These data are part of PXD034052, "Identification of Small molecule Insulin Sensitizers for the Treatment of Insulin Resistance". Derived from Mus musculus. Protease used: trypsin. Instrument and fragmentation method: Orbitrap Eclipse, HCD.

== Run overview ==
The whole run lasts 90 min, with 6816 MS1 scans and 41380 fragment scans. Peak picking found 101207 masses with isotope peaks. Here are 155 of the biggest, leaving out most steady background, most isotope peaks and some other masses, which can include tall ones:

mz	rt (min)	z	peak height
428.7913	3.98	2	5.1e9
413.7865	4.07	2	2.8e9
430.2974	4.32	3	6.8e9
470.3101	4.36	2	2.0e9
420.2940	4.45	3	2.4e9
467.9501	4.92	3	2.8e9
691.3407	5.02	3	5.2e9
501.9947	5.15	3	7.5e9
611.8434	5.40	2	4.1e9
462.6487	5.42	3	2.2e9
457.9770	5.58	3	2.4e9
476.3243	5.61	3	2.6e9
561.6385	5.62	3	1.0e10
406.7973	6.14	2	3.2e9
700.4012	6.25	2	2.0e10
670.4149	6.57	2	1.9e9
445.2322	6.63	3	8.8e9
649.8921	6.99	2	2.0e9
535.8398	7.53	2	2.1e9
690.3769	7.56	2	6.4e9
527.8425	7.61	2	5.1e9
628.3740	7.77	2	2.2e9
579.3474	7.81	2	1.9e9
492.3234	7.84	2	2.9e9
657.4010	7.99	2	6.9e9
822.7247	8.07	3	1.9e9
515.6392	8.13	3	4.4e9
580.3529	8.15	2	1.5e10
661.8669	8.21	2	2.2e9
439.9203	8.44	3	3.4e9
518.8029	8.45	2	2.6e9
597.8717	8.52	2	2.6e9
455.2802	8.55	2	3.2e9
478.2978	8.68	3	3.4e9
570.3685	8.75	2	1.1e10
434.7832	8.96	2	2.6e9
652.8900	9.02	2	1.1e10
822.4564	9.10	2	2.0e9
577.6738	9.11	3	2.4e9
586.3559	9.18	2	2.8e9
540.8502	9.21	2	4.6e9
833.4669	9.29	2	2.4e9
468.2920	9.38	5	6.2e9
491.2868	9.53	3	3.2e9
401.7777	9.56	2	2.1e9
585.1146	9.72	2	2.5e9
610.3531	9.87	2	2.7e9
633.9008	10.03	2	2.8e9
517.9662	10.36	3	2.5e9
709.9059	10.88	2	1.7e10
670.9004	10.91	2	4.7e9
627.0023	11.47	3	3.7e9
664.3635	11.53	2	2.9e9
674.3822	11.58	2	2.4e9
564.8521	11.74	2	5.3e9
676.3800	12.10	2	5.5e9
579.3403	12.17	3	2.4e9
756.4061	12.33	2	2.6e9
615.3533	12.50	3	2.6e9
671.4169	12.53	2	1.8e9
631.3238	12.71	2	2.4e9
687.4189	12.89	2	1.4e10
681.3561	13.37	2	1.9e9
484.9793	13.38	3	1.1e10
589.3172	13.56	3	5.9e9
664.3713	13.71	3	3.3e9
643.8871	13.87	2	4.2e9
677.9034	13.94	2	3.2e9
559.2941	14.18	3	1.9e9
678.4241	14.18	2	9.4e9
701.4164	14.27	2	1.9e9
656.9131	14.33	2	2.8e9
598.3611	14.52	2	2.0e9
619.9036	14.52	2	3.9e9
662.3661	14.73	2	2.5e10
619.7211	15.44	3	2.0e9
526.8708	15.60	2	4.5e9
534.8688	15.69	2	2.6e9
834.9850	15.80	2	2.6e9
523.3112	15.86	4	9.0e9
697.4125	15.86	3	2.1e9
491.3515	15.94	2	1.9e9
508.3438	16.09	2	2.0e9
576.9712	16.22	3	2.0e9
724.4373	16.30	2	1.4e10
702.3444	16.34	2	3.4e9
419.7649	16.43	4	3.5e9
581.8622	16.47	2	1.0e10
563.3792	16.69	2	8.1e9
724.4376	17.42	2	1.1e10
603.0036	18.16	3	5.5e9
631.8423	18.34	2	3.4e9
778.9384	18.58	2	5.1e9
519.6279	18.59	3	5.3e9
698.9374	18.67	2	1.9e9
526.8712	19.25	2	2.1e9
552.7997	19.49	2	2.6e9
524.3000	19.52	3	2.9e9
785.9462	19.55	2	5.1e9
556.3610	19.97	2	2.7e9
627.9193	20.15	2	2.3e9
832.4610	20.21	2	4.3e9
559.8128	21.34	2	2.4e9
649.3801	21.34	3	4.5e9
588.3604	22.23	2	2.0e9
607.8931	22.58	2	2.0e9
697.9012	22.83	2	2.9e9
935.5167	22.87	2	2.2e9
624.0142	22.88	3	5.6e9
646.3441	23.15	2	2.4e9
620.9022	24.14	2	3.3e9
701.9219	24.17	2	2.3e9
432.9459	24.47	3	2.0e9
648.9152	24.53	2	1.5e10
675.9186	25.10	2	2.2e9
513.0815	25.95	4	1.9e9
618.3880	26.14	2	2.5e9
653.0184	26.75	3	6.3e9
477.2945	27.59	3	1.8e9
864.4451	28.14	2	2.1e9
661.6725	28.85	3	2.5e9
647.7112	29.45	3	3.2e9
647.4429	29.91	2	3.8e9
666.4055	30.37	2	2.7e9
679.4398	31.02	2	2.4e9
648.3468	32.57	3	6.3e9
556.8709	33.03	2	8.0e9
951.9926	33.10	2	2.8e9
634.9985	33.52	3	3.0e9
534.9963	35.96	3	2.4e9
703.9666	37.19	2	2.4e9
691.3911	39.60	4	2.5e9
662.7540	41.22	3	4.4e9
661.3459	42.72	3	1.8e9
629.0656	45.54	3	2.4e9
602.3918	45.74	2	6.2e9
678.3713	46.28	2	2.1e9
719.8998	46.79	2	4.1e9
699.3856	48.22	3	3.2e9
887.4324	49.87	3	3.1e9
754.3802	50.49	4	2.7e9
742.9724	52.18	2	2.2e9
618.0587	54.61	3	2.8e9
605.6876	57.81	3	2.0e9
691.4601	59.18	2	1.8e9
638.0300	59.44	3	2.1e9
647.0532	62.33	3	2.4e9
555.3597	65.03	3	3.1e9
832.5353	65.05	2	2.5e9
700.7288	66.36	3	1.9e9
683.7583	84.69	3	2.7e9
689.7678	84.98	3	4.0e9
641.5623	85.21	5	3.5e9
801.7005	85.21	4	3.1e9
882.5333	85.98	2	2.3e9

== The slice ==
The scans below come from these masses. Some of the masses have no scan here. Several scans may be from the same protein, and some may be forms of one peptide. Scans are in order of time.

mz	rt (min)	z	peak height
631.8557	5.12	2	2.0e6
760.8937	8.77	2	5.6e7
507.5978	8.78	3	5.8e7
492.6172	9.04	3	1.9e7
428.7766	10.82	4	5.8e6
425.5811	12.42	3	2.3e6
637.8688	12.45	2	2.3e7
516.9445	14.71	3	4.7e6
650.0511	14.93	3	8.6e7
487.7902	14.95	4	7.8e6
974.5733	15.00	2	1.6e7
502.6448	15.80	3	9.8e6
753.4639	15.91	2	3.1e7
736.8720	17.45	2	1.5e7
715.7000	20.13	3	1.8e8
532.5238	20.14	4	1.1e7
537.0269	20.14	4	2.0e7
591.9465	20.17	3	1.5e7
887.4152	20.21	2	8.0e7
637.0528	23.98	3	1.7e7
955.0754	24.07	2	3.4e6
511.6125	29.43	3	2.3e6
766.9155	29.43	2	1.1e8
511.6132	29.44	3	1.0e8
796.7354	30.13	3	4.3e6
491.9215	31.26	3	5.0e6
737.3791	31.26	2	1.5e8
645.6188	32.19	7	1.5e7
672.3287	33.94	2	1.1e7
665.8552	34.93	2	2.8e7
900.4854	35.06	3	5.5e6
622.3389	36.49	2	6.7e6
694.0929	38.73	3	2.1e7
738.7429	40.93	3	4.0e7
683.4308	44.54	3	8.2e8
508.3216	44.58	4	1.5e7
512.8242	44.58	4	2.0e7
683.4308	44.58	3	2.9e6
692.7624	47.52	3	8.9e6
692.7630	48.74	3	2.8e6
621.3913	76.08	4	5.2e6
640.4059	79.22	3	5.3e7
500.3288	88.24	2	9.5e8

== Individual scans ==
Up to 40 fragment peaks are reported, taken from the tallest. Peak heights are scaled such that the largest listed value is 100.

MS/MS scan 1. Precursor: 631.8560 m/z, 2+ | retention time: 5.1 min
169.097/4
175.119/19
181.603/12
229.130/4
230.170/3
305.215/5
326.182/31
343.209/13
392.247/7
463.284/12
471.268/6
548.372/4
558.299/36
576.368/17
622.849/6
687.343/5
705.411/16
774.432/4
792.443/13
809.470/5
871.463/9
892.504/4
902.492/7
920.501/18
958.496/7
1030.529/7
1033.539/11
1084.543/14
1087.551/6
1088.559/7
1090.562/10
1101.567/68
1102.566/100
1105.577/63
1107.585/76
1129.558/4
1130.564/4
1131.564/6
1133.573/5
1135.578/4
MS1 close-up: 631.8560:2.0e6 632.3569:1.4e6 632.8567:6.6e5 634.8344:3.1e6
Annotation: 175.12 y1, 229.13 y2-NH3, 305.22 whole tag, 326.18 y3-NH3, 343.21 y3, 392.25 b1, 463.28 b2, 471.27 y4, 548.37 a3, 558.30 y5, 576.37 b3, 622.85 precursor-H2O 2+, 687.34 y6, 705.41 b4, 774.43 b5-H2O, 792.44 b5, 871.46 y8, 892.50 a6, 902.49 b6-H2O, 920.50 b6
Candidate peptides:
* [+304.2071]-SALESQPAR	very strong
From: Protein PRRC2C (Prrc2c, Q3TLH4)

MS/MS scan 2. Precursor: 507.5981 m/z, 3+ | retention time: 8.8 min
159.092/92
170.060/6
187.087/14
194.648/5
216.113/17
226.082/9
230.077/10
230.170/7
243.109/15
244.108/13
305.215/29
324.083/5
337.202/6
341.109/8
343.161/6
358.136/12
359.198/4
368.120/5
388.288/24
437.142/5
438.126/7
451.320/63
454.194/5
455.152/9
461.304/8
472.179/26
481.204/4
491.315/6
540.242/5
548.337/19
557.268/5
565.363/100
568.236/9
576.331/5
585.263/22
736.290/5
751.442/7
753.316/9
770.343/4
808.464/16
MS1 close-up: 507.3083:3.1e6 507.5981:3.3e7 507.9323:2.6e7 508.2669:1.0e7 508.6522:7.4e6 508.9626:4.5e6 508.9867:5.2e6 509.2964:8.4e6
Annotation: 159.09 imm W, 216.11 int. GW-CO, 226.08 b2-NH3, 230.08 int. DN, 243.11 b2, 244.11 int. GW, 305.22 whole tag, 341.11 b3-NH3, 343.16 int. DNL, 358.14 b3, 451.32 y1, 455.15 b4-NH3, 472.18 b4, 548.34 y2-NH3, 557.27 a5, 565.36 y2, 568.24 b5-NH3, 585.26 b5, 751.44 y3, 753.32 b7-NH3, 770.34 b7, 808.46 y4
Candidate peptides:
* NQDNLQGWNK[+304.2071]	very strong
From: UMP-CMP kinase (Cmpk1, Q9DBP5)

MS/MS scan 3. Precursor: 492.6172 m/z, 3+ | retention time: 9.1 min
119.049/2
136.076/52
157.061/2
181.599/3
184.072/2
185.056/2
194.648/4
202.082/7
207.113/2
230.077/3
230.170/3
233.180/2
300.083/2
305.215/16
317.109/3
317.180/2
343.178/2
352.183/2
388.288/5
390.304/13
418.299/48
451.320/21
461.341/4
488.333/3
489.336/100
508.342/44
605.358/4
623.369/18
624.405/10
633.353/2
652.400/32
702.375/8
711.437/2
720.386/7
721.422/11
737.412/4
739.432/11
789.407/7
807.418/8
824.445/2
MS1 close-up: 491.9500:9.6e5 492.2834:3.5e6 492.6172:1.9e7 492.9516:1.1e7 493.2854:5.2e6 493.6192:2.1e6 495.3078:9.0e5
Annotation: 136.08 imm Y, 184.07 int. SN-H2O, 202.08 int. SN, 230.08 int. ND, 305.22 whole tag, 317.11 int. SND, 390.30 a1, 418.30 b1, 451.32 y1, 461.34 a2, 489.34 b2, 508.34 y2, 605.36 y3-H2O, 623.37 y3, 624.41 a3, 652.40 b3, 711.44 a4, 720.39 y4-NH3, 721.42 b4-H2O, 737.41 y4, 739.43 b4, 807.42 y5-NH3, 824.45 y5
Candidate peptides:
* [+304.2071]-IAYSNDGK[+304.2071]	very strong
From: EGF-like repeat and discoidin I-like domain-containing protein 3 (Edil3, O35474)

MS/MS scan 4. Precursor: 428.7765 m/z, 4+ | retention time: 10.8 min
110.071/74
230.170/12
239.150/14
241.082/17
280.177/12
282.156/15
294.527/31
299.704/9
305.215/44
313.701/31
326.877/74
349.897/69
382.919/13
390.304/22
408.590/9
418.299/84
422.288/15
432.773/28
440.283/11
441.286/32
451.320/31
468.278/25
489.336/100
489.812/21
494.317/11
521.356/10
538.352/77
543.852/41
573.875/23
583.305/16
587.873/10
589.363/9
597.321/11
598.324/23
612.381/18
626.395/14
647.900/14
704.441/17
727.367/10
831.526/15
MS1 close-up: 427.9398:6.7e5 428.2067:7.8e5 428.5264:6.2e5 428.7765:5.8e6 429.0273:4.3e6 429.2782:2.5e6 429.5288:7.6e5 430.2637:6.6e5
Annotation: 110.07 imm H, 294.53 b5 3+, 305.22 whole tag, 313.70 b3 2+, 326.88 b6 3+, 390.30 a1, 408.59 y8 3+, 418.30 b1, 432.77 b5-NH3 2+, 441.29 b5 2+, 451.32 y1, 489.34 b2, 489.81 b6 2+, 494.32 y6 2+, 538.35 y2, 543.85 y7 2+, 587.87 b8 2+, 612.38 y8 2+, 626.40 b3, 647.90 y9 2+, 831.53 y5
Candidate peptides:
* [+304.2071]-LAHVRPPVSK[+304.2071]	very strong
From: ATP-dependent 6-phosphofructokinase, muscle type (Pfkm, P47857)

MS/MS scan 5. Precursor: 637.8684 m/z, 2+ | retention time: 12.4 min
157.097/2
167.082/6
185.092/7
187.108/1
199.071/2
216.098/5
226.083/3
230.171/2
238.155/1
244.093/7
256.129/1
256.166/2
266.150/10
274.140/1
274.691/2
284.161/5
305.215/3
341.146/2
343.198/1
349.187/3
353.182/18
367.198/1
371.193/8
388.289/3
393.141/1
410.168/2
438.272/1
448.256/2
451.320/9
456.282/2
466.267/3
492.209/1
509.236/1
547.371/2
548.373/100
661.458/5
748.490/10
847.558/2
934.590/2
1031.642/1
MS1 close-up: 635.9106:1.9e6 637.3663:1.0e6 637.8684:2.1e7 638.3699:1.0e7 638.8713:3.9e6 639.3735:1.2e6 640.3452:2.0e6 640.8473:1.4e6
Annotation: 157.10 int. PS-CO, 167.08 int. PS-H2O, 185.09 int. PS, 187.11 int. SV, 216.10 a2, 226.08 b2-H2O, 244.09 b2, 256.13 int. SVS-H2O, 266.15 int. PSV-H2O, 274.14 int. SVS, 284.16 int. PSV, 305.22 whole tag, 341.15 b3, 371.19 int. PSVS, 410.17 b4-H2O, 451.32 y1, 509.24 b5-H2O, 548.37 y2, 661.46 y3, 748.49 y4, 847.56 y5, 934.59 y6, 1031.64 y7
Candidate peptides:
* NEPSVSIPK[+304.2071]	very strong
From: Protein PRRC2C (Prrc2c, Q3TLH4)

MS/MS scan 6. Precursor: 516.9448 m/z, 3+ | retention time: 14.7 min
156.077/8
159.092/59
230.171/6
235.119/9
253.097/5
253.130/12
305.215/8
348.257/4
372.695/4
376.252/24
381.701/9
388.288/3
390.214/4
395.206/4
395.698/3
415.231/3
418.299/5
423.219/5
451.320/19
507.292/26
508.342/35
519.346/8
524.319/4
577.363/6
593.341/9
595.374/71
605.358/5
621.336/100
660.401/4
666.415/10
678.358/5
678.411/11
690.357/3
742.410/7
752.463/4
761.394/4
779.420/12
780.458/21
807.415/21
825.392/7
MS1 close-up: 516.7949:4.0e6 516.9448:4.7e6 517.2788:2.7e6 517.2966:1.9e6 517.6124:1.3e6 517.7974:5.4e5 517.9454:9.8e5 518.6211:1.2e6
Annotation: 159.09 imm W, 305.22 whole tag, 348.26 a1, 376.25 b1, 451.32 y1, 507.29 b2, 508.34 y2, 577.36 y3-H2O, 593.34 a3, 595.37 y3, 621.34 b3, 678.41 y4-CH4SO, 742.41 y4, 779.42 a4, 807.42 b4
Candidate peptides:
* [+304.2071]-AMNWM[+15.9949]SGK[+304.2071]	very strong
From: ATP-dependent 6-phosphofructokinase, muscle type (Pfkm, P47857)

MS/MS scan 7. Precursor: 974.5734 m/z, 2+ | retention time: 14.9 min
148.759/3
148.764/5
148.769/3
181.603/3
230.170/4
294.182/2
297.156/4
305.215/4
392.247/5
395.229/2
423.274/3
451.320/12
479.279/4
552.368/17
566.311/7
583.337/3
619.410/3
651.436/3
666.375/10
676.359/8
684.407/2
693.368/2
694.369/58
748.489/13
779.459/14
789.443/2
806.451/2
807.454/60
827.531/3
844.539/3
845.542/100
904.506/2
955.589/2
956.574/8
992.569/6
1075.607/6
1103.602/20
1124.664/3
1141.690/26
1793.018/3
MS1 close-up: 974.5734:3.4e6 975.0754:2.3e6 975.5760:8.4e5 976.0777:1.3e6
Annotation: 294.18 int. PPV, 297.16 int. PAQ, 305.22 whole tag, 392.25 b1, 395.23 int. PPVT, 451.32 y1, 479.28 b2, 552.37 y2, 566.31 b3, 651.44 y3, 666.38 a4, 676.36 b4-H2O, 694.37 b4, 748.49 y4, 779.46 a5, 789.44 b5-H2O, 807.45 b5, 827.53 y5-H2O, 845.54 y5, 904.51 b6, 955.59 y6-H2O, 956.57 y6-NH3, 1075.61 a8, 1103.60 b8, 1124.66 y8-NH3, 1141.69 y8
Candidate peptides:
* [+304.2071]-SSSQIPAQPPVTK[+304.2071]	very strong
From: Protein PRRC2C (Prrc2c, Q3TLH4)

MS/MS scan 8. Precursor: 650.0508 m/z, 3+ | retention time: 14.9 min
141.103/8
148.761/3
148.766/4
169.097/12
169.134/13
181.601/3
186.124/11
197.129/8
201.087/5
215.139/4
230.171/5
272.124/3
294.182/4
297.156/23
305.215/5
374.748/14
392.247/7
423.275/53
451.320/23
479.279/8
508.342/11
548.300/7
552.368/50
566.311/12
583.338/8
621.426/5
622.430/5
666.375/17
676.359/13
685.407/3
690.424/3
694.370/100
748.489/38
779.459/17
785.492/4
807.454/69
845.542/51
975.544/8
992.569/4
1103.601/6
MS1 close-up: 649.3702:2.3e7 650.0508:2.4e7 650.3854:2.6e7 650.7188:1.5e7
Same neutral mass as scan 7, in a different charge state and at about the same time. The peaks in common include that scan's b3, b4, b5, b8, y1, y2, y4 and y5.
Annotation: 141.10 int. PA-CO, 169.10 int. PA, 169.13 int. PV-CO, 197.13 int. PV, 294.18 int. PPV, 297.16 int. PAQ, 305.22 whole tag, 374.75 y4 2+, 392.25 b1, 423.28 y5 2+, 451.32 y1, 479.28 b2, 548.30 b3-H2O, 552.37 y2, 566.31 b3, 666.38 a4, 676.36 b4-H2O, 694.37 b4, 748.49 y4, 779.46 a5, 807.45 b5, 845.54 y5, 975.54 b7, 1103.60 b8
Candidate peptides:
* [+304.2071]-SSSQIPAQPPVTK[+304.2071]	very strong
From: Protein PRRC2C (Prrc2c, Q3TLH4)

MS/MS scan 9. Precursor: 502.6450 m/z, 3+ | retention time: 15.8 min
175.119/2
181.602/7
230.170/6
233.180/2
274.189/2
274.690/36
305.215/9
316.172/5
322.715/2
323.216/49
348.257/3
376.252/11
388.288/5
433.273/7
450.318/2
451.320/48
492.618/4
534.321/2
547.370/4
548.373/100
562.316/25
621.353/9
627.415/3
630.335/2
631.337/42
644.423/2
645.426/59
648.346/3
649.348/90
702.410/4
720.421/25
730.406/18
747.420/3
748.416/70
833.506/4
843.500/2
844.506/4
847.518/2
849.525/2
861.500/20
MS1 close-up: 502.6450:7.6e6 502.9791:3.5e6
Annotation: 274.69 y2 2+, 305.22 whole tag, 323.22 y3 2+, 348.26 a1, 376.25 b1, 433.27 b2, 451.32 y1, 534.32 a3, 548.37 y2, 562.32 b3, 621.35 a4, 627.42 y3-H2O, 631.34 b4-H2O, 645.43 y3, 649.35 b4, 720.42 a5, 730.41 b5-H2O, 748.42 b5, 833.51 a6, 861.50 b6
Candidate peptides:
* [+304.2071]-AGESVLPPK[+304.2071]	very strong
From: Protein PRRC2C (Prrc2c, Q3TLH4)

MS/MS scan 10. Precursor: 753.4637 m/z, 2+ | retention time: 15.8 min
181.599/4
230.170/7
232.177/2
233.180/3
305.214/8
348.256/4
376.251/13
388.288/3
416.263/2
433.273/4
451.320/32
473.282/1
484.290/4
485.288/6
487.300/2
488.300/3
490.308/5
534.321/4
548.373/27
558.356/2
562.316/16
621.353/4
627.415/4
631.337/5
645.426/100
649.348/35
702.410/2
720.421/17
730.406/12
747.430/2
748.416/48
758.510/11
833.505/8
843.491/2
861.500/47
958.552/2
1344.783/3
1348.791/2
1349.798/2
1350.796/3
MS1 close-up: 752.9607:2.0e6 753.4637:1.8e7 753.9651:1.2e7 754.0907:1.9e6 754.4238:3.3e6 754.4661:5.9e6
The same neutral mass as scan 9, at another charge and at about the same time. Recurring here: that scan's b2, b3, b4, b5, b6, y1, y2 and y3.
Annotation: 305.21 whole tag, 348.26 a1, 376.25 b1, 433.27 b2, 451.32 y1, 534.32 a3, 548.37 y2, 562.32 b3, 621.35 a4, 627.42 y3-H2O, 631.34 b4-H2O, 645.43 y3, 649.35 b4, 720.42 a5, 730.41 b5-H2O, 748.42 b5, 758.51 y4, 833.51 a6, 843.49 b6-H2O, 861.50 b6, 958.55 b7
Candidate peptides:
* [+304.2071]-AGESVLPPK[+304.2071]	very strong
From: Protein PRRC2C (Prrc2c, Q3TLH4)

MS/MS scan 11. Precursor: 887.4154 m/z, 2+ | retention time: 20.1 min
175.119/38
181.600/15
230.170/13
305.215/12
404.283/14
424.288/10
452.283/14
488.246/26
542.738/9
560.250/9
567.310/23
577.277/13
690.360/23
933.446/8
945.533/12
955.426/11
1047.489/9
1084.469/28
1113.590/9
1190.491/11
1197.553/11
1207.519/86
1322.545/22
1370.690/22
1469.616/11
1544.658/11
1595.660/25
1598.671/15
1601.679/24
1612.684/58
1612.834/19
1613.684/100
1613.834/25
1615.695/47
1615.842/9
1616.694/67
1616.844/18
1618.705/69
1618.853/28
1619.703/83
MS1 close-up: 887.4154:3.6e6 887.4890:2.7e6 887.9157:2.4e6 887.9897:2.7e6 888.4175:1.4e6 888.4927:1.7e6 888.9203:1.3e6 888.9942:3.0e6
Annotation: 175.12 y1, 305.22 whole tag, 424.29 a1, 452.28 b1, 560.25 y4-NH3, 567.31 b2, 577.28 y4, 690.36 y5, 933.45 y7, 955.43 b5, 1047.49 y8, 1084.47 b6, 1190.49 y9-NH3, 1197.55 b7, 1207.52 y9, 1322.55 y10
Candidate peptides:
* [+304.2071]-FDC[+57.0215]NNEIC[+57.0215]IER	very strong
From: UMP-CMP kinase (Cmpk1, Q9DBP5)

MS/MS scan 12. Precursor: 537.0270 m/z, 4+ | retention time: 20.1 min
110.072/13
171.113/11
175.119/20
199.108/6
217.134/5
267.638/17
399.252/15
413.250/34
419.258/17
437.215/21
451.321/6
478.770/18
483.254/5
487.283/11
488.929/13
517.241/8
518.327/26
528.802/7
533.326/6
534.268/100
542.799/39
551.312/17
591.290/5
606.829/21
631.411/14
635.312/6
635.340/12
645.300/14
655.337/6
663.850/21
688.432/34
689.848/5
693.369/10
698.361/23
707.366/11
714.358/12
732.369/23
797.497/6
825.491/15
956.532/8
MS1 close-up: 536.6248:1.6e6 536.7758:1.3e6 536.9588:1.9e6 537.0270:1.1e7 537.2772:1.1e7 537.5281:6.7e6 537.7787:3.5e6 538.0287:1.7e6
Annotation: 110.07 imm H, 171.11 int. LG, 175.12 y1, 199.11 int. PT, 267.64 y4 2+, 413.25 b5 2+, 419.26 b1, 437.22 y3, 478.77 b6 2+, 517.24 y4-NH3, 518.33 b2, 534.27 y4, 542.80 b7 2+, 606.83 b8 2+, 631.41 b3, 635.31 y5, 635.34 b9 2+, 655.34 b10-NH3 2+, 663.85 b10 2+, 688.43 b4, 698.36 b11-H2O 2+, 707.37 b11 2+, 714.36 y6-H2O, 732.37 y6, 797.50 a5, 825.49 b5, 956.53 b6
Candidate peptides:
* [+304.2071]-NVLGHMQQGGSPTPFDR	very strong
From: ATP-dependent 6-phosphofructokinase, muscle type (Pfkm, P47857)

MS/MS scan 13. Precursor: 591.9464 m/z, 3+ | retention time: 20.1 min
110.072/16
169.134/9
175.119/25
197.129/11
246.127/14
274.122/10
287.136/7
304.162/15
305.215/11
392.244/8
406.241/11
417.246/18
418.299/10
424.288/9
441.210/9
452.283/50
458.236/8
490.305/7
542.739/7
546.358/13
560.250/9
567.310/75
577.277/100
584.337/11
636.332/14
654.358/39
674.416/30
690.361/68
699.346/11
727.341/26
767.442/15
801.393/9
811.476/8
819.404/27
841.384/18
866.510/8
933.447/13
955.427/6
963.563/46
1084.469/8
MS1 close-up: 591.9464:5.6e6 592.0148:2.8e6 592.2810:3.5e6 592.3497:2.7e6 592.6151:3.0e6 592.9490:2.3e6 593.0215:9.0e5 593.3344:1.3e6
Same neutral mass as scan 11, at another charge and at about the same time. The peaks in common include that scan's b1, b2, b5, b6, y1, y4, y5 and y7.
Annotation: 175.12 y1, 246.13 int. IC[+57.0215]-CO, 274.12 int. IC[+57.0215], 287.14 y2-NH3, 304.16 y2, 305.22 whole tag, 417.25 y3, 424.29 a1, 452.28 b1, 560.25 y4-NH3, 567.31 b2, 577.28 y4, 690.36 y5, 699.35 a3, 727.34 b3, 801.39 y6-H2O, 819.40 y6, 841.38 b4, 933.45 y7, 955.43 b5, 1084.47 b6
Candidate peptides:
* [+304.2071]-FDC[+57.0215]NNEIC[+57.0215]IER	very strong
From: UMP-CMP kinase (Cmpk1, Q9DBP5)

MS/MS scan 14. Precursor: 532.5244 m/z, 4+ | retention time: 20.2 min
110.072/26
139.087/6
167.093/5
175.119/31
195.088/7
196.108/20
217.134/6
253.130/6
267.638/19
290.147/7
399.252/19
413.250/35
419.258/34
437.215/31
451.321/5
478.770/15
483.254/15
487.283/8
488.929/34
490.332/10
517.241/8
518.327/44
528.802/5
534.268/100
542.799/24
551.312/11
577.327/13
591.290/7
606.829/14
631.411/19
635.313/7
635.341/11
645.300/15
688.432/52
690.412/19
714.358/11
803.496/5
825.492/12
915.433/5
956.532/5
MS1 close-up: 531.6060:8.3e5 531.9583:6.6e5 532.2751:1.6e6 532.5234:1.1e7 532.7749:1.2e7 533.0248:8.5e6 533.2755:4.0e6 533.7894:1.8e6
Relative to scan 12, the neutral mass is about 18.01 Da lighter. Shared peaks include that scan's b7 2+, b8 2+, b9 2+, y1, y3, y4, y4 2+ and y5.
Annotation: 110.07 imm H, 167.09 int. GH-CO, 175.12 y1, 195.09 int. GH, 267.64 y4 2+, 290.15 y2, 413.25 b5 2+, 419.26 b1, 437.22 y3, 478.77 b6 2+, 490.33 a2, 517.24 y4-NH3, 518.33 b2, 534.27 y4, 542.80 b7 2+, 606.83 b8 2+, 631.41 b3, 635.31 y5, 635.34 b9 2+, 688.43 b4, 714.36 y6-H2O, 825.49 b5, 915.43 y9, 956.53 b6
Candidate peptides:
* [+304.2071]-NVLGHMQQGGS[-18.0106]PTPFDR	weak
* [+304.2071]-NVLGHMQQGGSPT[-18.0106]PFDR	very weak
Localization is not certain.
From: ATP-dependent 6-phosphofructokinase, muscle type (Pfkm, P47857)

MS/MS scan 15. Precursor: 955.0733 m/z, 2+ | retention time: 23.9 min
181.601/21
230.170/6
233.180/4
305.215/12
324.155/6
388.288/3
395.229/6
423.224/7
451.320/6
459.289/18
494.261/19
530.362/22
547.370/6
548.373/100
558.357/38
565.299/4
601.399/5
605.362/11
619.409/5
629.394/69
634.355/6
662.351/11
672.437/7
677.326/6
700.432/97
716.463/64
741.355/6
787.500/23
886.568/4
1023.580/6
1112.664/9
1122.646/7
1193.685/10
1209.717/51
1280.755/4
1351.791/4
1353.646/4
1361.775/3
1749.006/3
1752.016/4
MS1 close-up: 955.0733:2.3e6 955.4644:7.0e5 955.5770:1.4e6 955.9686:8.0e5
Annotation: 305.22 whole tag, 324.16 int. PPE, 423.22 int. PPEV, 451.32 y1, 459.29 b2, 494.26 int. PPEVA, 530.36 a3, 548.37 y2, 558.36 b3, 565.30 int. PEVAPA, 601.40 y3-H2O, 605.36 y9 2+, 619.41 y3, 629.39 b4, 672.44 a5, 700.43 b5, 716.46 y4, 787.50 y5, 886.57 y6, 1023.58 b8, 1112.66 y8, 1122.65 b9, 1193.69 b10, 1209.72 y9, 1280.76 y10, 1351.79 y11, 1361.78 b12
Candidate peptides:
* [+304.2071]-PGVAAPPEVAPAPK[+304.2071]	very strong
From: Protein PRRC2C (Prrc2c, Q3TLH4)

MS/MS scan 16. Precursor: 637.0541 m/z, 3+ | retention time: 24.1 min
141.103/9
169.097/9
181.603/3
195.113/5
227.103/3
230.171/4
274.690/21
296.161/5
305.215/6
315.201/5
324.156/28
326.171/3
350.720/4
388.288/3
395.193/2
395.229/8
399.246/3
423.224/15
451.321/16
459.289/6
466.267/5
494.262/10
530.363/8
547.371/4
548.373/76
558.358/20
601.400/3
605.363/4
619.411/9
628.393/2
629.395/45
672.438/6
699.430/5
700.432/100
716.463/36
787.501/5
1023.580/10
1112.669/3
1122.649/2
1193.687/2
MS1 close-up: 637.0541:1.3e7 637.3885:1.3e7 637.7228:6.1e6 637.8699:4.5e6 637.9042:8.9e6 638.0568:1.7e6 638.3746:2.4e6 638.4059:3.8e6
The same neutral mass as scan 15, in a different charge state and at about the same time. The peaks in common include scan 15's b10, y1, y2, y3, y4, y5, y8 and y9 2+.
Annotation: 141.10 int. AP-CO, 169.10 int. AP, 195.11 int. PP, 227.10 int. PE, 274.69 y2 2+, 305.22 whole tag, 324.16 int. PPE, 326.17 int. PEV, 395.19 int. APPE, 423.22 int. PPEV, 451.32 y1, 459.29 b2, 494.26 int. PPEVA, 530.36 a3, 548.37 y2, 558.36 b3, 601.40 y3-H2O, 605.36 y9 2+, 619.41 y3, 629.40 b4, 672.44 a5, 700.43 b5, 716.46 y4, 787.50 y5, 1023.58 b8, 1112.67 y8, 1122.65 b9, 1193.69 b10
Candidate peptides:
* [+304.2071]-PGVAAPPEVAPAPK[+304.2071]	very strong
From: Protein PRRC2C (Prrc2c, Q3TLH4)

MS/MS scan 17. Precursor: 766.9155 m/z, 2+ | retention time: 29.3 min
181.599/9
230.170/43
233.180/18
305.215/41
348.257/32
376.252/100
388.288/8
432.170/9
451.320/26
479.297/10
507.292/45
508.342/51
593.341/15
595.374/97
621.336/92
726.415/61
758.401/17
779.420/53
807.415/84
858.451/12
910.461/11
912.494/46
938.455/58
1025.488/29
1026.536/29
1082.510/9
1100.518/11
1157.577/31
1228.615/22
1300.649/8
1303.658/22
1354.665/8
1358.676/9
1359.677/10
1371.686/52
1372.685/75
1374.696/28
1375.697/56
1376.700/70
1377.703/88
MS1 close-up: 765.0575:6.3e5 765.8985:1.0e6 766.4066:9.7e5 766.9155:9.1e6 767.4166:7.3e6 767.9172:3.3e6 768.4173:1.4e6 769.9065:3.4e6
Compared with scan 6, the neutral mass is about 16.00 Da lighter. Recurring here: scan 6's b1, b2, b3, b4, y1, y2 and y3. Shifted by that mass: that scan's y4 to 726.42.
Annotation: 305.22 whole tag, 348.26 a1, 376.25 b1, 432.17 int. MNW, 451.32 y1, 479.30 a2, 507.29 b2, 508.34 y2, 593.34 a3, 595.37 y3, 621.34 b3, 726.42 y4, 758.40 precursor-NH3 2+, 779.42 a4, 807.42 b4, 910.46 a5, 912.49 y5, 938.46 b5, 1025.49 b6, 1026.54 y6, 1082.51 b7, 1157.58 y7
Candidate peptides:
* [+304.2071]-AMNWMSGK[+304.2071]	very strong
From: ATP-dependent 6-phosphofructokinase, muscle type (Pfkm, P47857)

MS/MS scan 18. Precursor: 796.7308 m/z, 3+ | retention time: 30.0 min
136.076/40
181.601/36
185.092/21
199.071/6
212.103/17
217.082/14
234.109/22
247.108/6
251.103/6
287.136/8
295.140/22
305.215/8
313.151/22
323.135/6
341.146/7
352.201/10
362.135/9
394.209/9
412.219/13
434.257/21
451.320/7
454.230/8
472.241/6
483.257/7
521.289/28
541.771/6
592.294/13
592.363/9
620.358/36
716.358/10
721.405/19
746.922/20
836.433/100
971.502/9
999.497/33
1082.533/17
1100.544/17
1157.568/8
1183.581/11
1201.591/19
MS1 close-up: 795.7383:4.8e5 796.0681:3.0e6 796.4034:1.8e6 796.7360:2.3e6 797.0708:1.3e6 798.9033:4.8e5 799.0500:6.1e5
Annotation: 136.08 imm Y, 185.09 int. PS, 212.10 int. PN, 217.08 y2-NH3, 234.11 y2, 287.14 y3-H2O, 295.14 int. PNT-H2O, 305.22 whole tag, 313.15 int. PNT, 412.22 int. SLPN, 434.26 b1, 472.24 int. PSSSL, 483.26 int. PNTVA, 521.29 b2, 592.36 a3, 620.36 b3, 716.36 y7, 721.41 b4, 836.43 b5, 971.50 a6, 999.50 b6, 1082.53 b7-H2O, 1100.54 b7, 1183.58 b8-H2O, 1201.59 b8
Candidate peptides:
* [+304.2071]-ESVTDYTTPSSSLPNTVATN	very strong
From: Protein PRRC2C (Prrc2c, Q3TLH4)

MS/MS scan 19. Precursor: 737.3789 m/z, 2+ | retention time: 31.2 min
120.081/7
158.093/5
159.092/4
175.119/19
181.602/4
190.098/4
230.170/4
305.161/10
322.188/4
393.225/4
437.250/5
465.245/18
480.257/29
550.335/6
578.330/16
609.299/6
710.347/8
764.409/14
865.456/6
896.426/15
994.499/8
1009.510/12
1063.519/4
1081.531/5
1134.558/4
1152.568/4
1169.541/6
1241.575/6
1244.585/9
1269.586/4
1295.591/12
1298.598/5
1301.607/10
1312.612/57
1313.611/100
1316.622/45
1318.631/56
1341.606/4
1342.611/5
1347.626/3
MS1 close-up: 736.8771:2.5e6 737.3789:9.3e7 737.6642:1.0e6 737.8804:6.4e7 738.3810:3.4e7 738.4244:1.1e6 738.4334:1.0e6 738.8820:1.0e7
Annotation: 120.08 imm F, 158.09 y1-NH3, 159.09 imm W, 175.12 y1, 305.16 y2-NH3, 322.19 y2, 393.23 y3, 437.25 a1, 465.25 b1, 480.26 y4, 550.34 a2, 578.33 b2, 609.30 y5, 710.35 y6, 764.41 b3, 865.46 b4, 896.43 y7, 994.50 b5, 1009.51 y8, 1063.52 b6-H2O, 1081.53 b6, 1134.56 b7-H2O, 1152.57 b7
Candidate peptides:
* [+304.2071]-C[+57.0215]IWTESAFR	very strong
From: Large ribosomal subunit protein uL4 (Rpl4, Q9D8E6)

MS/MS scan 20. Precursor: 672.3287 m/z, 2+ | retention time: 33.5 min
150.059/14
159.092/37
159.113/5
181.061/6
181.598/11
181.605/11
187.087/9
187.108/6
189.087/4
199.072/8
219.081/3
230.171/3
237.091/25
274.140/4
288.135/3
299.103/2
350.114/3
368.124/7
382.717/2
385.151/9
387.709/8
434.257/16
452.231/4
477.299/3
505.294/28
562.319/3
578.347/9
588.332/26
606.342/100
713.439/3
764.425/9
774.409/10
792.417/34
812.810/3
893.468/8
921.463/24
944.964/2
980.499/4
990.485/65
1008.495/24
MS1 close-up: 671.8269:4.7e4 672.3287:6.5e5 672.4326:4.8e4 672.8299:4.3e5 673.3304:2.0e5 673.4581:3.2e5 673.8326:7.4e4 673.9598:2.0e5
Annotation: 150.06 y1, 159.09 imm W, 159.11 int. SV-CO, 187.11 int. SV, 219.08 y2-H2O, 237.09 y2, 274.14 int. SVS, 288.14 int. TW, 434.26 b1, 477.30 a2, 505.29 b2, 578.35 a3, 588.33 b3-H2O, 606.34 b3, 764.43 a4, 774.41 b4-H2O, 792.42 b4, 893.47 a5, 921.46 b5, 980.50 a6, 990.49 b6-H2O, 1008.50 b6
Candidate peptides:
* [+304.2071]-EATWESVSM	very strong
From: ATP-dependent 6-phosphofructokinase, muscle type (Pfkm, P47857)

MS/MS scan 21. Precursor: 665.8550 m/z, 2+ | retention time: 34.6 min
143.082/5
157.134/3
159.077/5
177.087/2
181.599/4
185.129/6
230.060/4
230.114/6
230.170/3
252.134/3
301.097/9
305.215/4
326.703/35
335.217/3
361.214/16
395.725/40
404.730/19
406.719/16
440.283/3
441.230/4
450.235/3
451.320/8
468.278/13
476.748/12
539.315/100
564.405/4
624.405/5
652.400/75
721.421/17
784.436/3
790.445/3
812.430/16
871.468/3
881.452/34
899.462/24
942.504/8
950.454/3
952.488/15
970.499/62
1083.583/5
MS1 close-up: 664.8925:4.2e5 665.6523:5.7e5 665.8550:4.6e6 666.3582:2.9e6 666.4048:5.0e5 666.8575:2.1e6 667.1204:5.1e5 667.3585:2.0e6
Annotation: 143.08 int. AA, 157.13 int. AI-CO, 159.08 y2-H2O, 177.09 y2, 185.13 int. AI, 230.11 y3-H2O, 305.22 whole tag, 440.28 a1, 468.28 b1, 539.32 b2, 624.41 a3, 652.40 b3, 784.44 a4, 812.43 b4, 871.47 a5, 881.45 b5-H2O, 899.46 b5, 942.50 a6, 952.49 b6-H2O, 970.50 b6, 1083.58 b7
Candidate peptides:
* [+304.2071]-YAIC[+57.0215]SALAAS	very strong
From: Large ribosomal subunit protein uL4 (Rpl4, Q9D8E6)

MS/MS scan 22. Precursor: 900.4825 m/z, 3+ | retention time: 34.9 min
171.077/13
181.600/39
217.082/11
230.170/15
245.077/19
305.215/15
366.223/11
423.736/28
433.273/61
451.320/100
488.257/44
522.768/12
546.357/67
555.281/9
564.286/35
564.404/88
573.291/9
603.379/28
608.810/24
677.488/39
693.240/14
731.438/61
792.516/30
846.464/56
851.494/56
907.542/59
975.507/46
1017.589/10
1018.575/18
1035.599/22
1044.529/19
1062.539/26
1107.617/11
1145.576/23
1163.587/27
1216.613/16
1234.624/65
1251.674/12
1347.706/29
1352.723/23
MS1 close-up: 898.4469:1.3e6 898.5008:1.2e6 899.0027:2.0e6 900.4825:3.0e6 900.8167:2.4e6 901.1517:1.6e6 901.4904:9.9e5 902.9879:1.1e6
Annotation: 217.08 int. ES, 245.08 int. DE, 305.22 whole tag, 433.27 b1, 451.32 y1, 546.36 b2, 564.40 y2, 603.38 b3, 677.49 y3, 731.44 b4, 792.52 y4, 846.46 b5, 907.54 y5, 975.51 b6, 1017.59 y6-H2O, 1018.58 y6-NH3, 1035.60 y6, 1044.53 b7-H2O, 1062.54 b7, 1145.58 b8-H2O, 1163.59 b8, 1216.61 b9-H2O, 1234.62 b9, 1251.67 y8, 1347.71 b10, 1352.72 y9
Candidate peptides:
* [+304.2071]-QLGQDESTAITSEQN[+0.9840]DILK[+304.2071]	very strong
From: Protein PRRC2C (Prrc2c, Q3TLH4)

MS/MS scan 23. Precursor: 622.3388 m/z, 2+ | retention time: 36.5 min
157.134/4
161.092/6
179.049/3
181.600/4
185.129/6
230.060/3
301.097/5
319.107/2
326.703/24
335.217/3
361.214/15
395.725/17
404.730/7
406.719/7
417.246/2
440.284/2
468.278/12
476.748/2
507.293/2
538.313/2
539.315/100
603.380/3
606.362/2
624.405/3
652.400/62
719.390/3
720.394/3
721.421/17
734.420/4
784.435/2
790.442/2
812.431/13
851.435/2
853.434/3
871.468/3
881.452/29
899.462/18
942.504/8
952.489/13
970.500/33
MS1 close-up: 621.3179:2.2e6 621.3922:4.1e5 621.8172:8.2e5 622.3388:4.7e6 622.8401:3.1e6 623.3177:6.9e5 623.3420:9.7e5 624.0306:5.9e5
Compared with scan 21, the neutral mass is about 87.03 Da lighter. Recurring here: that scan's b1, b2, b3, b4, b5 and b6.
Annotation: 157.13 int. AI-CO, 161.09 y2, 185.13 int. AI, 301.10 int. C[+57.0215]SA-H2O, 319.11 int. C[+57.0215]SA, 440.28 a1, 468.28 b1, 539.32 b2, 624.41 a3, 652.40 b3, 784.44 a4, 812.43 b4, 871.47 a5, 881.45 b5-H2O, 899.46 b5, 942.50 a6, 952.49 b6-H2O, 970.50 b6
Candidate peptides:
* [+304.2071]-YAIC[+57.0215]SALAA	very strong
From: Large ribosomal subunit protein uL4 (Rpl4, Q9D8E6)

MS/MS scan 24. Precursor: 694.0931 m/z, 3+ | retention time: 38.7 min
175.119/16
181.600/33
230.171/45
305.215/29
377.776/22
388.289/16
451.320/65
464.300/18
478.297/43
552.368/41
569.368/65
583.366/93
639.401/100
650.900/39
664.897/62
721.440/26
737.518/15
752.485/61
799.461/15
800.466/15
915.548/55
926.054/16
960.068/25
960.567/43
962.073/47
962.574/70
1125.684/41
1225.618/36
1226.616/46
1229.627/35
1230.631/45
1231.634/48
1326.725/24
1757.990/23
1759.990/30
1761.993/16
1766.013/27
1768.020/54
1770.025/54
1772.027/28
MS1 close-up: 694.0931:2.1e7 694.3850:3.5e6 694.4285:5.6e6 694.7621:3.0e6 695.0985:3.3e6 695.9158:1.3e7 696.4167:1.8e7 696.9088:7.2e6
Annotation: 305.22 whole tag, 451.32 y1, 478.30 b2 2+, 552.37 y2, 583.37 b4 2+, 639.40 y3, 664.90 b5 2+, 721.44 b6 2+, 737.52 b1, 752.49 y4, 915.55 y5, 1125.68 y7, 1326.73 y8-NH3
Candidate peptides:
* [+304.2071]-K[+304.2071]W[+31.9898]PLYLSTK[+304.2071]	strong
From: Isocitrate dehydrogenase [NADP], mitochondrial (Idh2, P54071)

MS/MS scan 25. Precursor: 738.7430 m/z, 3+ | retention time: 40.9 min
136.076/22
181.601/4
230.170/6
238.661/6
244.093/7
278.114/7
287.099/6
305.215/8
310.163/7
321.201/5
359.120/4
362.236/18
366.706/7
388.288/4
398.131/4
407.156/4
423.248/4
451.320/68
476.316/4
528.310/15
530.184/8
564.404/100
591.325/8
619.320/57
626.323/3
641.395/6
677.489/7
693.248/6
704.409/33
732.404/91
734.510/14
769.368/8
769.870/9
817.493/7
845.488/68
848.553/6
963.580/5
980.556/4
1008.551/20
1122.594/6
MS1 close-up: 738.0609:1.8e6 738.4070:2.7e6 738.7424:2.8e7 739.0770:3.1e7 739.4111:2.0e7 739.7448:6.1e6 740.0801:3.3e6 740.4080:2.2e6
Annotation: 136.08 imm Y, 244.09 int. NE, 278.11 int. YN, 287.10 int. DNG, 305.22 whole tag, 359.12 int. NED, 362.24 b1, 407.16 int. YNE, 451.32 y1, 564.40 y2, 591.33 a3, 619.32 b3, 677.49 y3, 704.41 a4, 732.40 b4, 734.51 y4, 817.49 a5, 845.49 b5, 848.55 y5, 963.58 y6, 980.56 a6, 1008.55 b6, 1122.59 b7
Candidate peptides:
* [+304.2071]-GPC[+57.0215]IIYNEDNGIIK[+304.2071]	very strong
From: Large ribosomal subunit protein uL4 (Rpl4, Q9D8E6)

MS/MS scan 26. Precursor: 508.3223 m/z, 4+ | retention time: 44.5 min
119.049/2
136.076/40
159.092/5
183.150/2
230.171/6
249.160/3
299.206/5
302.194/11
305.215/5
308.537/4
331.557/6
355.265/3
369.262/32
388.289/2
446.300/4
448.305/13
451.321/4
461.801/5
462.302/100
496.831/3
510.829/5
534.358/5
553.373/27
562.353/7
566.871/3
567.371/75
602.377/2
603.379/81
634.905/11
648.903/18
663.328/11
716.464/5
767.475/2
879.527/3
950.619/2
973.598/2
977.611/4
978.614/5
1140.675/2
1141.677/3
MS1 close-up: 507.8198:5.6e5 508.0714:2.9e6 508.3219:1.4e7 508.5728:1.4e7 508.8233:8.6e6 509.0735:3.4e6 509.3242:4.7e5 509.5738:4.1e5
Annotation: 136.08 imm Y, 159.09 imm W, 302.19 y3-H2O 2+, 305.22 whole tag, 369.26 b1 2+, 451.32 y1, 462.30 b2 2+, 510.83 b3 2+, 534.36 y2, 567.37 b4 2+, 603.38 y3-H2O, 648.90 b5 2+, 716.46 y4-H2O, 879.53 y5-H2O
Candidate peptides:
* [+304.2071]-K[+304.2071]WPLYLST[-18.0106]K[+304.2071]	strong
* [+304.2071]-K[+304.2071]WPLYLS[-18.0106]TK[+304.2071]	very weak
Localization is not certain.
From: Isocitrate dehydrogenase [NADP], mitochondrial (Idh2, P54071)

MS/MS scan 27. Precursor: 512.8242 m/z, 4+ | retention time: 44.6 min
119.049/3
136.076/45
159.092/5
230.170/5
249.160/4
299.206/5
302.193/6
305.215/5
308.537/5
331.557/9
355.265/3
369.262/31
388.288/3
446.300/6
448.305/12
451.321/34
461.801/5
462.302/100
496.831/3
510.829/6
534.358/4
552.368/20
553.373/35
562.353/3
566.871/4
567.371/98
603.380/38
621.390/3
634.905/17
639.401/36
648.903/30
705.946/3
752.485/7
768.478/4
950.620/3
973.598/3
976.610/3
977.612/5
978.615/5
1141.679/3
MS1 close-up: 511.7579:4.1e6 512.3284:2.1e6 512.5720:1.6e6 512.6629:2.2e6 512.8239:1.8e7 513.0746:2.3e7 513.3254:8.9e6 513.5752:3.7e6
Compared with scan 26, the neutral mass is about 18.01 Da heavier. The peaks in common include scan 26's b1 2+, b2 2+, b3 2+, b4 2+, b5 2+ and y1. Moved by the same mass: scan 26's y2 to 552.37.
Annotation: 136.08 imm Y, 159.09 imm W, 305.22 whole tag, 369.26 b1 2+, 451.32 y1, 462.30 b2 2+, 510.83 b3 2+, 534.36 y2-H2O, 552.37 y2, 567.37 b4 2+, 621.39 y3-H2O, 639.40 y3, 648.90 b5 2+, 752.49 y4
Candidate peptides:
* [+304.2071]-K[+304.2071]WPLYLSTK[+304.2071]	very strong
From: Isocitrate dehydrogenase [NADP], mitochondrial (Idh2, P54071)

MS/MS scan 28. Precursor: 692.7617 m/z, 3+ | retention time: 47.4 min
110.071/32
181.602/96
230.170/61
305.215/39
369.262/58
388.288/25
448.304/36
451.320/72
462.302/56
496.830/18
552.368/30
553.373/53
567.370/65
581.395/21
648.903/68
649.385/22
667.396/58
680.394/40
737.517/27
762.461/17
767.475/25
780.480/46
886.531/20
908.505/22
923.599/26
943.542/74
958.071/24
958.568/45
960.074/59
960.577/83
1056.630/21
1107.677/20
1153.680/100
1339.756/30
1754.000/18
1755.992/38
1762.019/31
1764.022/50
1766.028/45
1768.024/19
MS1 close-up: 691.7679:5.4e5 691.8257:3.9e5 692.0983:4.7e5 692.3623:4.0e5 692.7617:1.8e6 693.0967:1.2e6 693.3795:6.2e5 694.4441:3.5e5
Against scan 27, the neutral mass is about 28.00 Da heavier. Recurring here: that scan's b1 2+, b2 2+, b4 2+, b5 2+, y1 and y2. Shifted by that mass: that scan's y3 to 667.40, y4 to 780.48.
Annotation: 305.22 whole tag, 369.26 b1 2+, 451.32 y1, 462.30 b2 2+, 552.37 y2, 567.37 b4 2+, 648.90 b5 2+, 649.39 y3-H2O, 667.40 y3, 737.52 b1, 780.48 y4, 923.60 b2, 943.54 y5, 1056.63 y6, 1153.68 y7, 1339.76 y8
Candidate peptides:
* [+304.2071]-K[+304.2071]WPLYLS[+27.9949]TK[+304.2071]	strong
From: Isocitrate dehydrogenase [NADP], mitochondrial (Idh2, P54071)

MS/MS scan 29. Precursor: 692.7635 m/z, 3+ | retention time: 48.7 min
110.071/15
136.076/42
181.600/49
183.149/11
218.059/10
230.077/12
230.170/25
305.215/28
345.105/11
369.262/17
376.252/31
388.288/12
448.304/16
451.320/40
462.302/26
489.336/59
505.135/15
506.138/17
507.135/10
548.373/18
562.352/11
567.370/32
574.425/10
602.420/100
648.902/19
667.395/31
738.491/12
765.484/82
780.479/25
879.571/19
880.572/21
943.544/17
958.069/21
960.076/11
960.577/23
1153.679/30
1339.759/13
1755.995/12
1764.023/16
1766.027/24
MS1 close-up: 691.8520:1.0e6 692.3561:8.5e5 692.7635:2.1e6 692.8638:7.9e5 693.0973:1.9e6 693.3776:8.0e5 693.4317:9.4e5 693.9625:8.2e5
The same precursor as scan 28. A modification may sit on another residue here, which would move the fragments between the two sites. Shared peaks include that scan's b4 2+, b5 2+, y1, y3, y4, y5, y7 and y8.
Annotation: 136.08 imm Y, 305.22 whole tag, 369.26 b1 2+, 451.32 y1, 462.30 b2 2+, 562.35 y2-H2O, 567.37 b4 2+, 648.90 b5 2+, 667.40 y3, 780.48 y4, 943.54 y5, 1153.68 y7, 1339.76 y8
Candidate peptides:
* [+304.2071]-K[+304.2071]WPLYLST[+27.9949]K[+304.2071]	moderate
* [+304.2071]-K[+304.2071]WPLYLS[+27.9949]TK[+304.2071]	very weak
Localization is not certain.
From: Isocitrate dehydrogenase [NADP], mitochondrial (Idh2, P54071)

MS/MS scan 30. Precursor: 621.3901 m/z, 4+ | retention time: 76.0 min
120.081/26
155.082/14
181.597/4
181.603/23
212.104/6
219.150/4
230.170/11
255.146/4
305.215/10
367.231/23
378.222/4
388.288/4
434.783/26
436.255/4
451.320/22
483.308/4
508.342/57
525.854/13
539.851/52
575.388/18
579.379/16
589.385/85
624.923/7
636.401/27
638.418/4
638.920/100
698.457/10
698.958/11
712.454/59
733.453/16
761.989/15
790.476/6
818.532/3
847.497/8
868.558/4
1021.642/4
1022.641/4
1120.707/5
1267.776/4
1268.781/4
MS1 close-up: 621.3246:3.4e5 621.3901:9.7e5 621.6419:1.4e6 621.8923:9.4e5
Annotation: 120.08 imm F, 155.08 int. GP, 212.10 int. GGP, 305.22 whole tag, 367.23 y5 2+, 434.78 b2 2+, 436.26 b1, 451.32 y1, 483.31 b3 2+, 508.34 y2, 539.85 b4 2+, 579.38 y3, 589.39 b5 2+, 636.40 y4, 638.92 b6 2+, 712.45 b7 2+, 733.45 y5, 761.99 b8 2+, 790.48 y6, 818.53 b9 2+, 847.50 y7, 868.56 b2
Candidate peptides:
* [+304.2071]-MK[+304.2071]PLVVFVLGGPGAGK[+304.2071]	very strong
From: UMP-CMP kinase (Cmpk1, Q9DBP5)

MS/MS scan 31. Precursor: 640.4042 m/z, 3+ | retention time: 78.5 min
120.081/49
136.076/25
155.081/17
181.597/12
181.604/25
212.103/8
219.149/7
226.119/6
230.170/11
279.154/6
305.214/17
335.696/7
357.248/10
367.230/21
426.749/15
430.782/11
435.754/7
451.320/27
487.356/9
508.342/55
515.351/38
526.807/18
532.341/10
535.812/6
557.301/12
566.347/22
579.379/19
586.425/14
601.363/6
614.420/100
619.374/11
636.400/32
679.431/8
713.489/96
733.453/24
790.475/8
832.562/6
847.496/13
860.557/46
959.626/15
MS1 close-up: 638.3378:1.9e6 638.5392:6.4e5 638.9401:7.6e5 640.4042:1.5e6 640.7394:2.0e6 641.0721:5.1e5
Against scan 30, the neutral mass is about 563.34 Da lighter. Shared peaks include scan 30's y1, y2, y3, y4, y5, y5 2+, y6 and y7.
Annotation: 120.08 imm F, 155.08 int. GP, 212.10 int. GGP, 226.12 int. PGA, 305.21 whole tag, 367.23 y5 2+, 451.32 y1, 487.36 a2, 508.34 y2, 515.35 b2, 579.38 y3, 586.43 a3, 614.42 b3, 619.37 y4-NH3, 636.40 y4, 713.49 b4, 733.45 y5, 790.48 y6, 832.56 a5, 847.50 y7, 860.56 b5, 959.63 b6
Candidate peptides:
* [+304.2071]-PLVVFVLGGPGAGK[+304.2071]	very strong
From: UMP-CMP kinase (Cmpk1, Q9DBP5)

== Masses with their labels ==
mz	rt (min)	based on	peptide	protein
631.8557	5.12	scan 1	[+304.2071]-SALESQPAR	Prrc2c
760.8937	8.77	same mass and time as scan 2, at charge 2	NQDNLQGWNK[+304.2071]	Cmpk1
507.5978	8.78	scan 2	NQDNLQGWNK[+304.2071]	Cmpk1
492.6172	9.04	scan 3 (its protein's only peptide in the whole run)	[+304.2071]-IAYSNDGK[+304.2071]	Edil3 (rests on one peptide)
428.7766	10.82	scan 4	[+304.2071]-LAHVRPPVSK[+304.2071]	Pfkm
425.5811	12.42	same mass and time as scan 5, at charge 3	NEPSVSIPK[+304.2071]	Prrc2c
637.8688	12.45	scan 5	NEPSVSIPK[+304.2071]	Prrc2c
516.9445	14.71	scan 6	[+304.2071]-AMNWM[+15.9949]SGK[+304.2071]	Pfkm
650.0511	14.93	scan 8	[+304.2071]-SSSQIPAQPPVTK[+304.2071]	Prrc2c
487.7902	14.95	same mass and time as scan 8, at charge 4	[+304.2071]-SSSQIPAQPPVTK[+304.2071]	Prrc2c
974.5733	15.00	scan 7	[+304.2071]-SSSQIPAQPPVTK[+304.2071]	Prrc2c
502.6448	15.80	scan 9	[+304.2071]-AGESVLPPK[+304.2071]	Prrc2c
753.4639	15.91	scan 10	[+304.2071]-AGESVLPPK[+304.2071]	Prrc2c
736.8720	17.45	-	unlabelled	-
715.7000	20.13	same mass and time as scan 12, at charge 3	[+304.2071]-NVLGHMQQGGSPTPFDR	Pfkm
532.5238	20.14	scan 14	[+304.2071]-NVLGHMQQGGS[-18.0106]PTPFDR (site uncertain)	Pfkm
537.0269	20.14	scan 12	[+304.2071]-NVLGHMQQGGSPTPFDR	Pfkm
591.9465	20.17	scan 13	[+304.2071]-FDC[+57.0215]NNEIC[+57.0215]IER	Cmpk1
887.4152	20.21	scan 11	[+304.2071]-FDC[+57.0215]NNEIC[+57.0215]IER	Cmpk1
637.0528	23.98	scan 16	[+304.2071]-PGVAAPPEVAPAPK[+304.2071]	Prrc2c
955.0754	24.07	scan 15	[+304.2071]-PGVAAPPEVAPAPK[+304.2071]	Prrc2c
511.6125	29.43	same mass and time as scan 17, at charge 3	[+304.2071]-AMNWMSGK[+304.2071]	Pfkm
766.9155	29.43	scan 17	[+304.2071]-AMNWMSGK[+304.2071]	Pfkm
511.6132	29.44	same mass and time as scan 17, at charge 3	[+304.2071]-AMNWMSGK[+304.2071]	Pfkm
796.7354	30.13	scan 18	[+304.2071]-ESVTDYTTPSSSLPNTVATN	Prrc2c
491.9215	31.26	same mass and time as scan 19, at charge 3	[+304.2071]-C[+57.0215]IWTESAFR	Rpl4
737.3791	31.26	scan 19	[+304.2071]-C[+57.0215]IWTESAFR	Rpl4
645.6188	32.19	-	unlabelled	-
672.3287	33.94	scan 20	[+304.2071]-EATWESVSM	Pfkm
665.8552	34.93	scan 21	[+304.2071]-YAIC[+57.0215]SALAAS	Rpl4
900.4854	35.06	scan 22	[+304.2071]-QLGQDESTAITSEQN[+0.9840]DILK[+304.2071]	Prrc2c
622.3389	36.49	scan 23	[+304.2071]-YAIC[+57.0215]SALAA	Rpl4
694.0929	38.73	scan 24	[+304.2071]-K[+304.2071]W[+31.9898]PLYLSTK[+304.2071]	Idh2
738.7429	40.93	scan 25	[+304.2071]-GPC[+57.0215]IIYNEDNGIIK[+304.2071]	Rpl4
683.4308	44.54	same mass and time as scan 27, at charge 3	[+304.2071]-K[+304.2071]WPLYLSTK[+304.2071]	Idh2
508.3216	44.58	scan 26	[+304.2071]-K[+304.2071]WPLYLST[-18.0106]K[+304.2071] (site uncertain)	Idh2
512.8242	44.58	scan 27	[+304.2071]-K[+304.2071]WPLYLSTK[+304.2071]	Idh2
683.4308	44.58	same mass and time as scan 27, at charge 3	[+304.2071]-K[+304.2071]WPLYLSTK[+304.2071]	Idh2
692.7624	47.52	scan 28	[+304.2071]-K[+304.2071]WPLYLS[+27.9949]TK[+304.2071]	Idh2
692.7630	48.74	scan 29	[+304.2071]-K[+304.2071]WPLYLST[+27.9949]K[+304.2071] (site uncertain)	Idh2
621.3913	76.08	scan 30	[+304.2071]-MK[+304.2071]PLVVFVLGGPGAGK[+304.2071]	Cmpk1
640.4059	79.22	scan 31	[+304.2071]-PLVVFVLGGPGAGK[+304.2071]	Cmpk1
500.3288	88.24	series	probably an ethoxylated polymer, one of a series with steps of C2H4O	-

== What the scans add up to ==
- Scans 1, 5, 7, 8, 9, 10, 15, 16, 18 and 22: 7 peptides of Protein PRRC2C (Prrc2c, Q3TLH4). These scans cover residues 108-121, 198-216, 376-388, 888-896, 915-923, 1499-1507 and 2137-2156 of its 2846 residues.
- Scans 2, 11, 13, 30 and 31: 4 peptides of UMP-CMP kinase (Cmpk1, Q9DBP5). These scans cover residues 1-16, 97-106 and 120-130 of its 196 residues.
- Scans 4, 6, 12, 14, 17 and 20: 4 peptides of ATP-dependent 6-phosphofructokinase, muscle type (Pfkm, P47857). These scans cover residues 67-75, 388-397, 657-673 and 683-690 of its 780 residues.
- Scans 19, 21, 23 and 25: 4 peptides of Large ribosomal subunit protein uL4 (Rpl4, Q9D8E6). These scans cover residues 122-131, 206-219 and 250-258 of its 419 residues.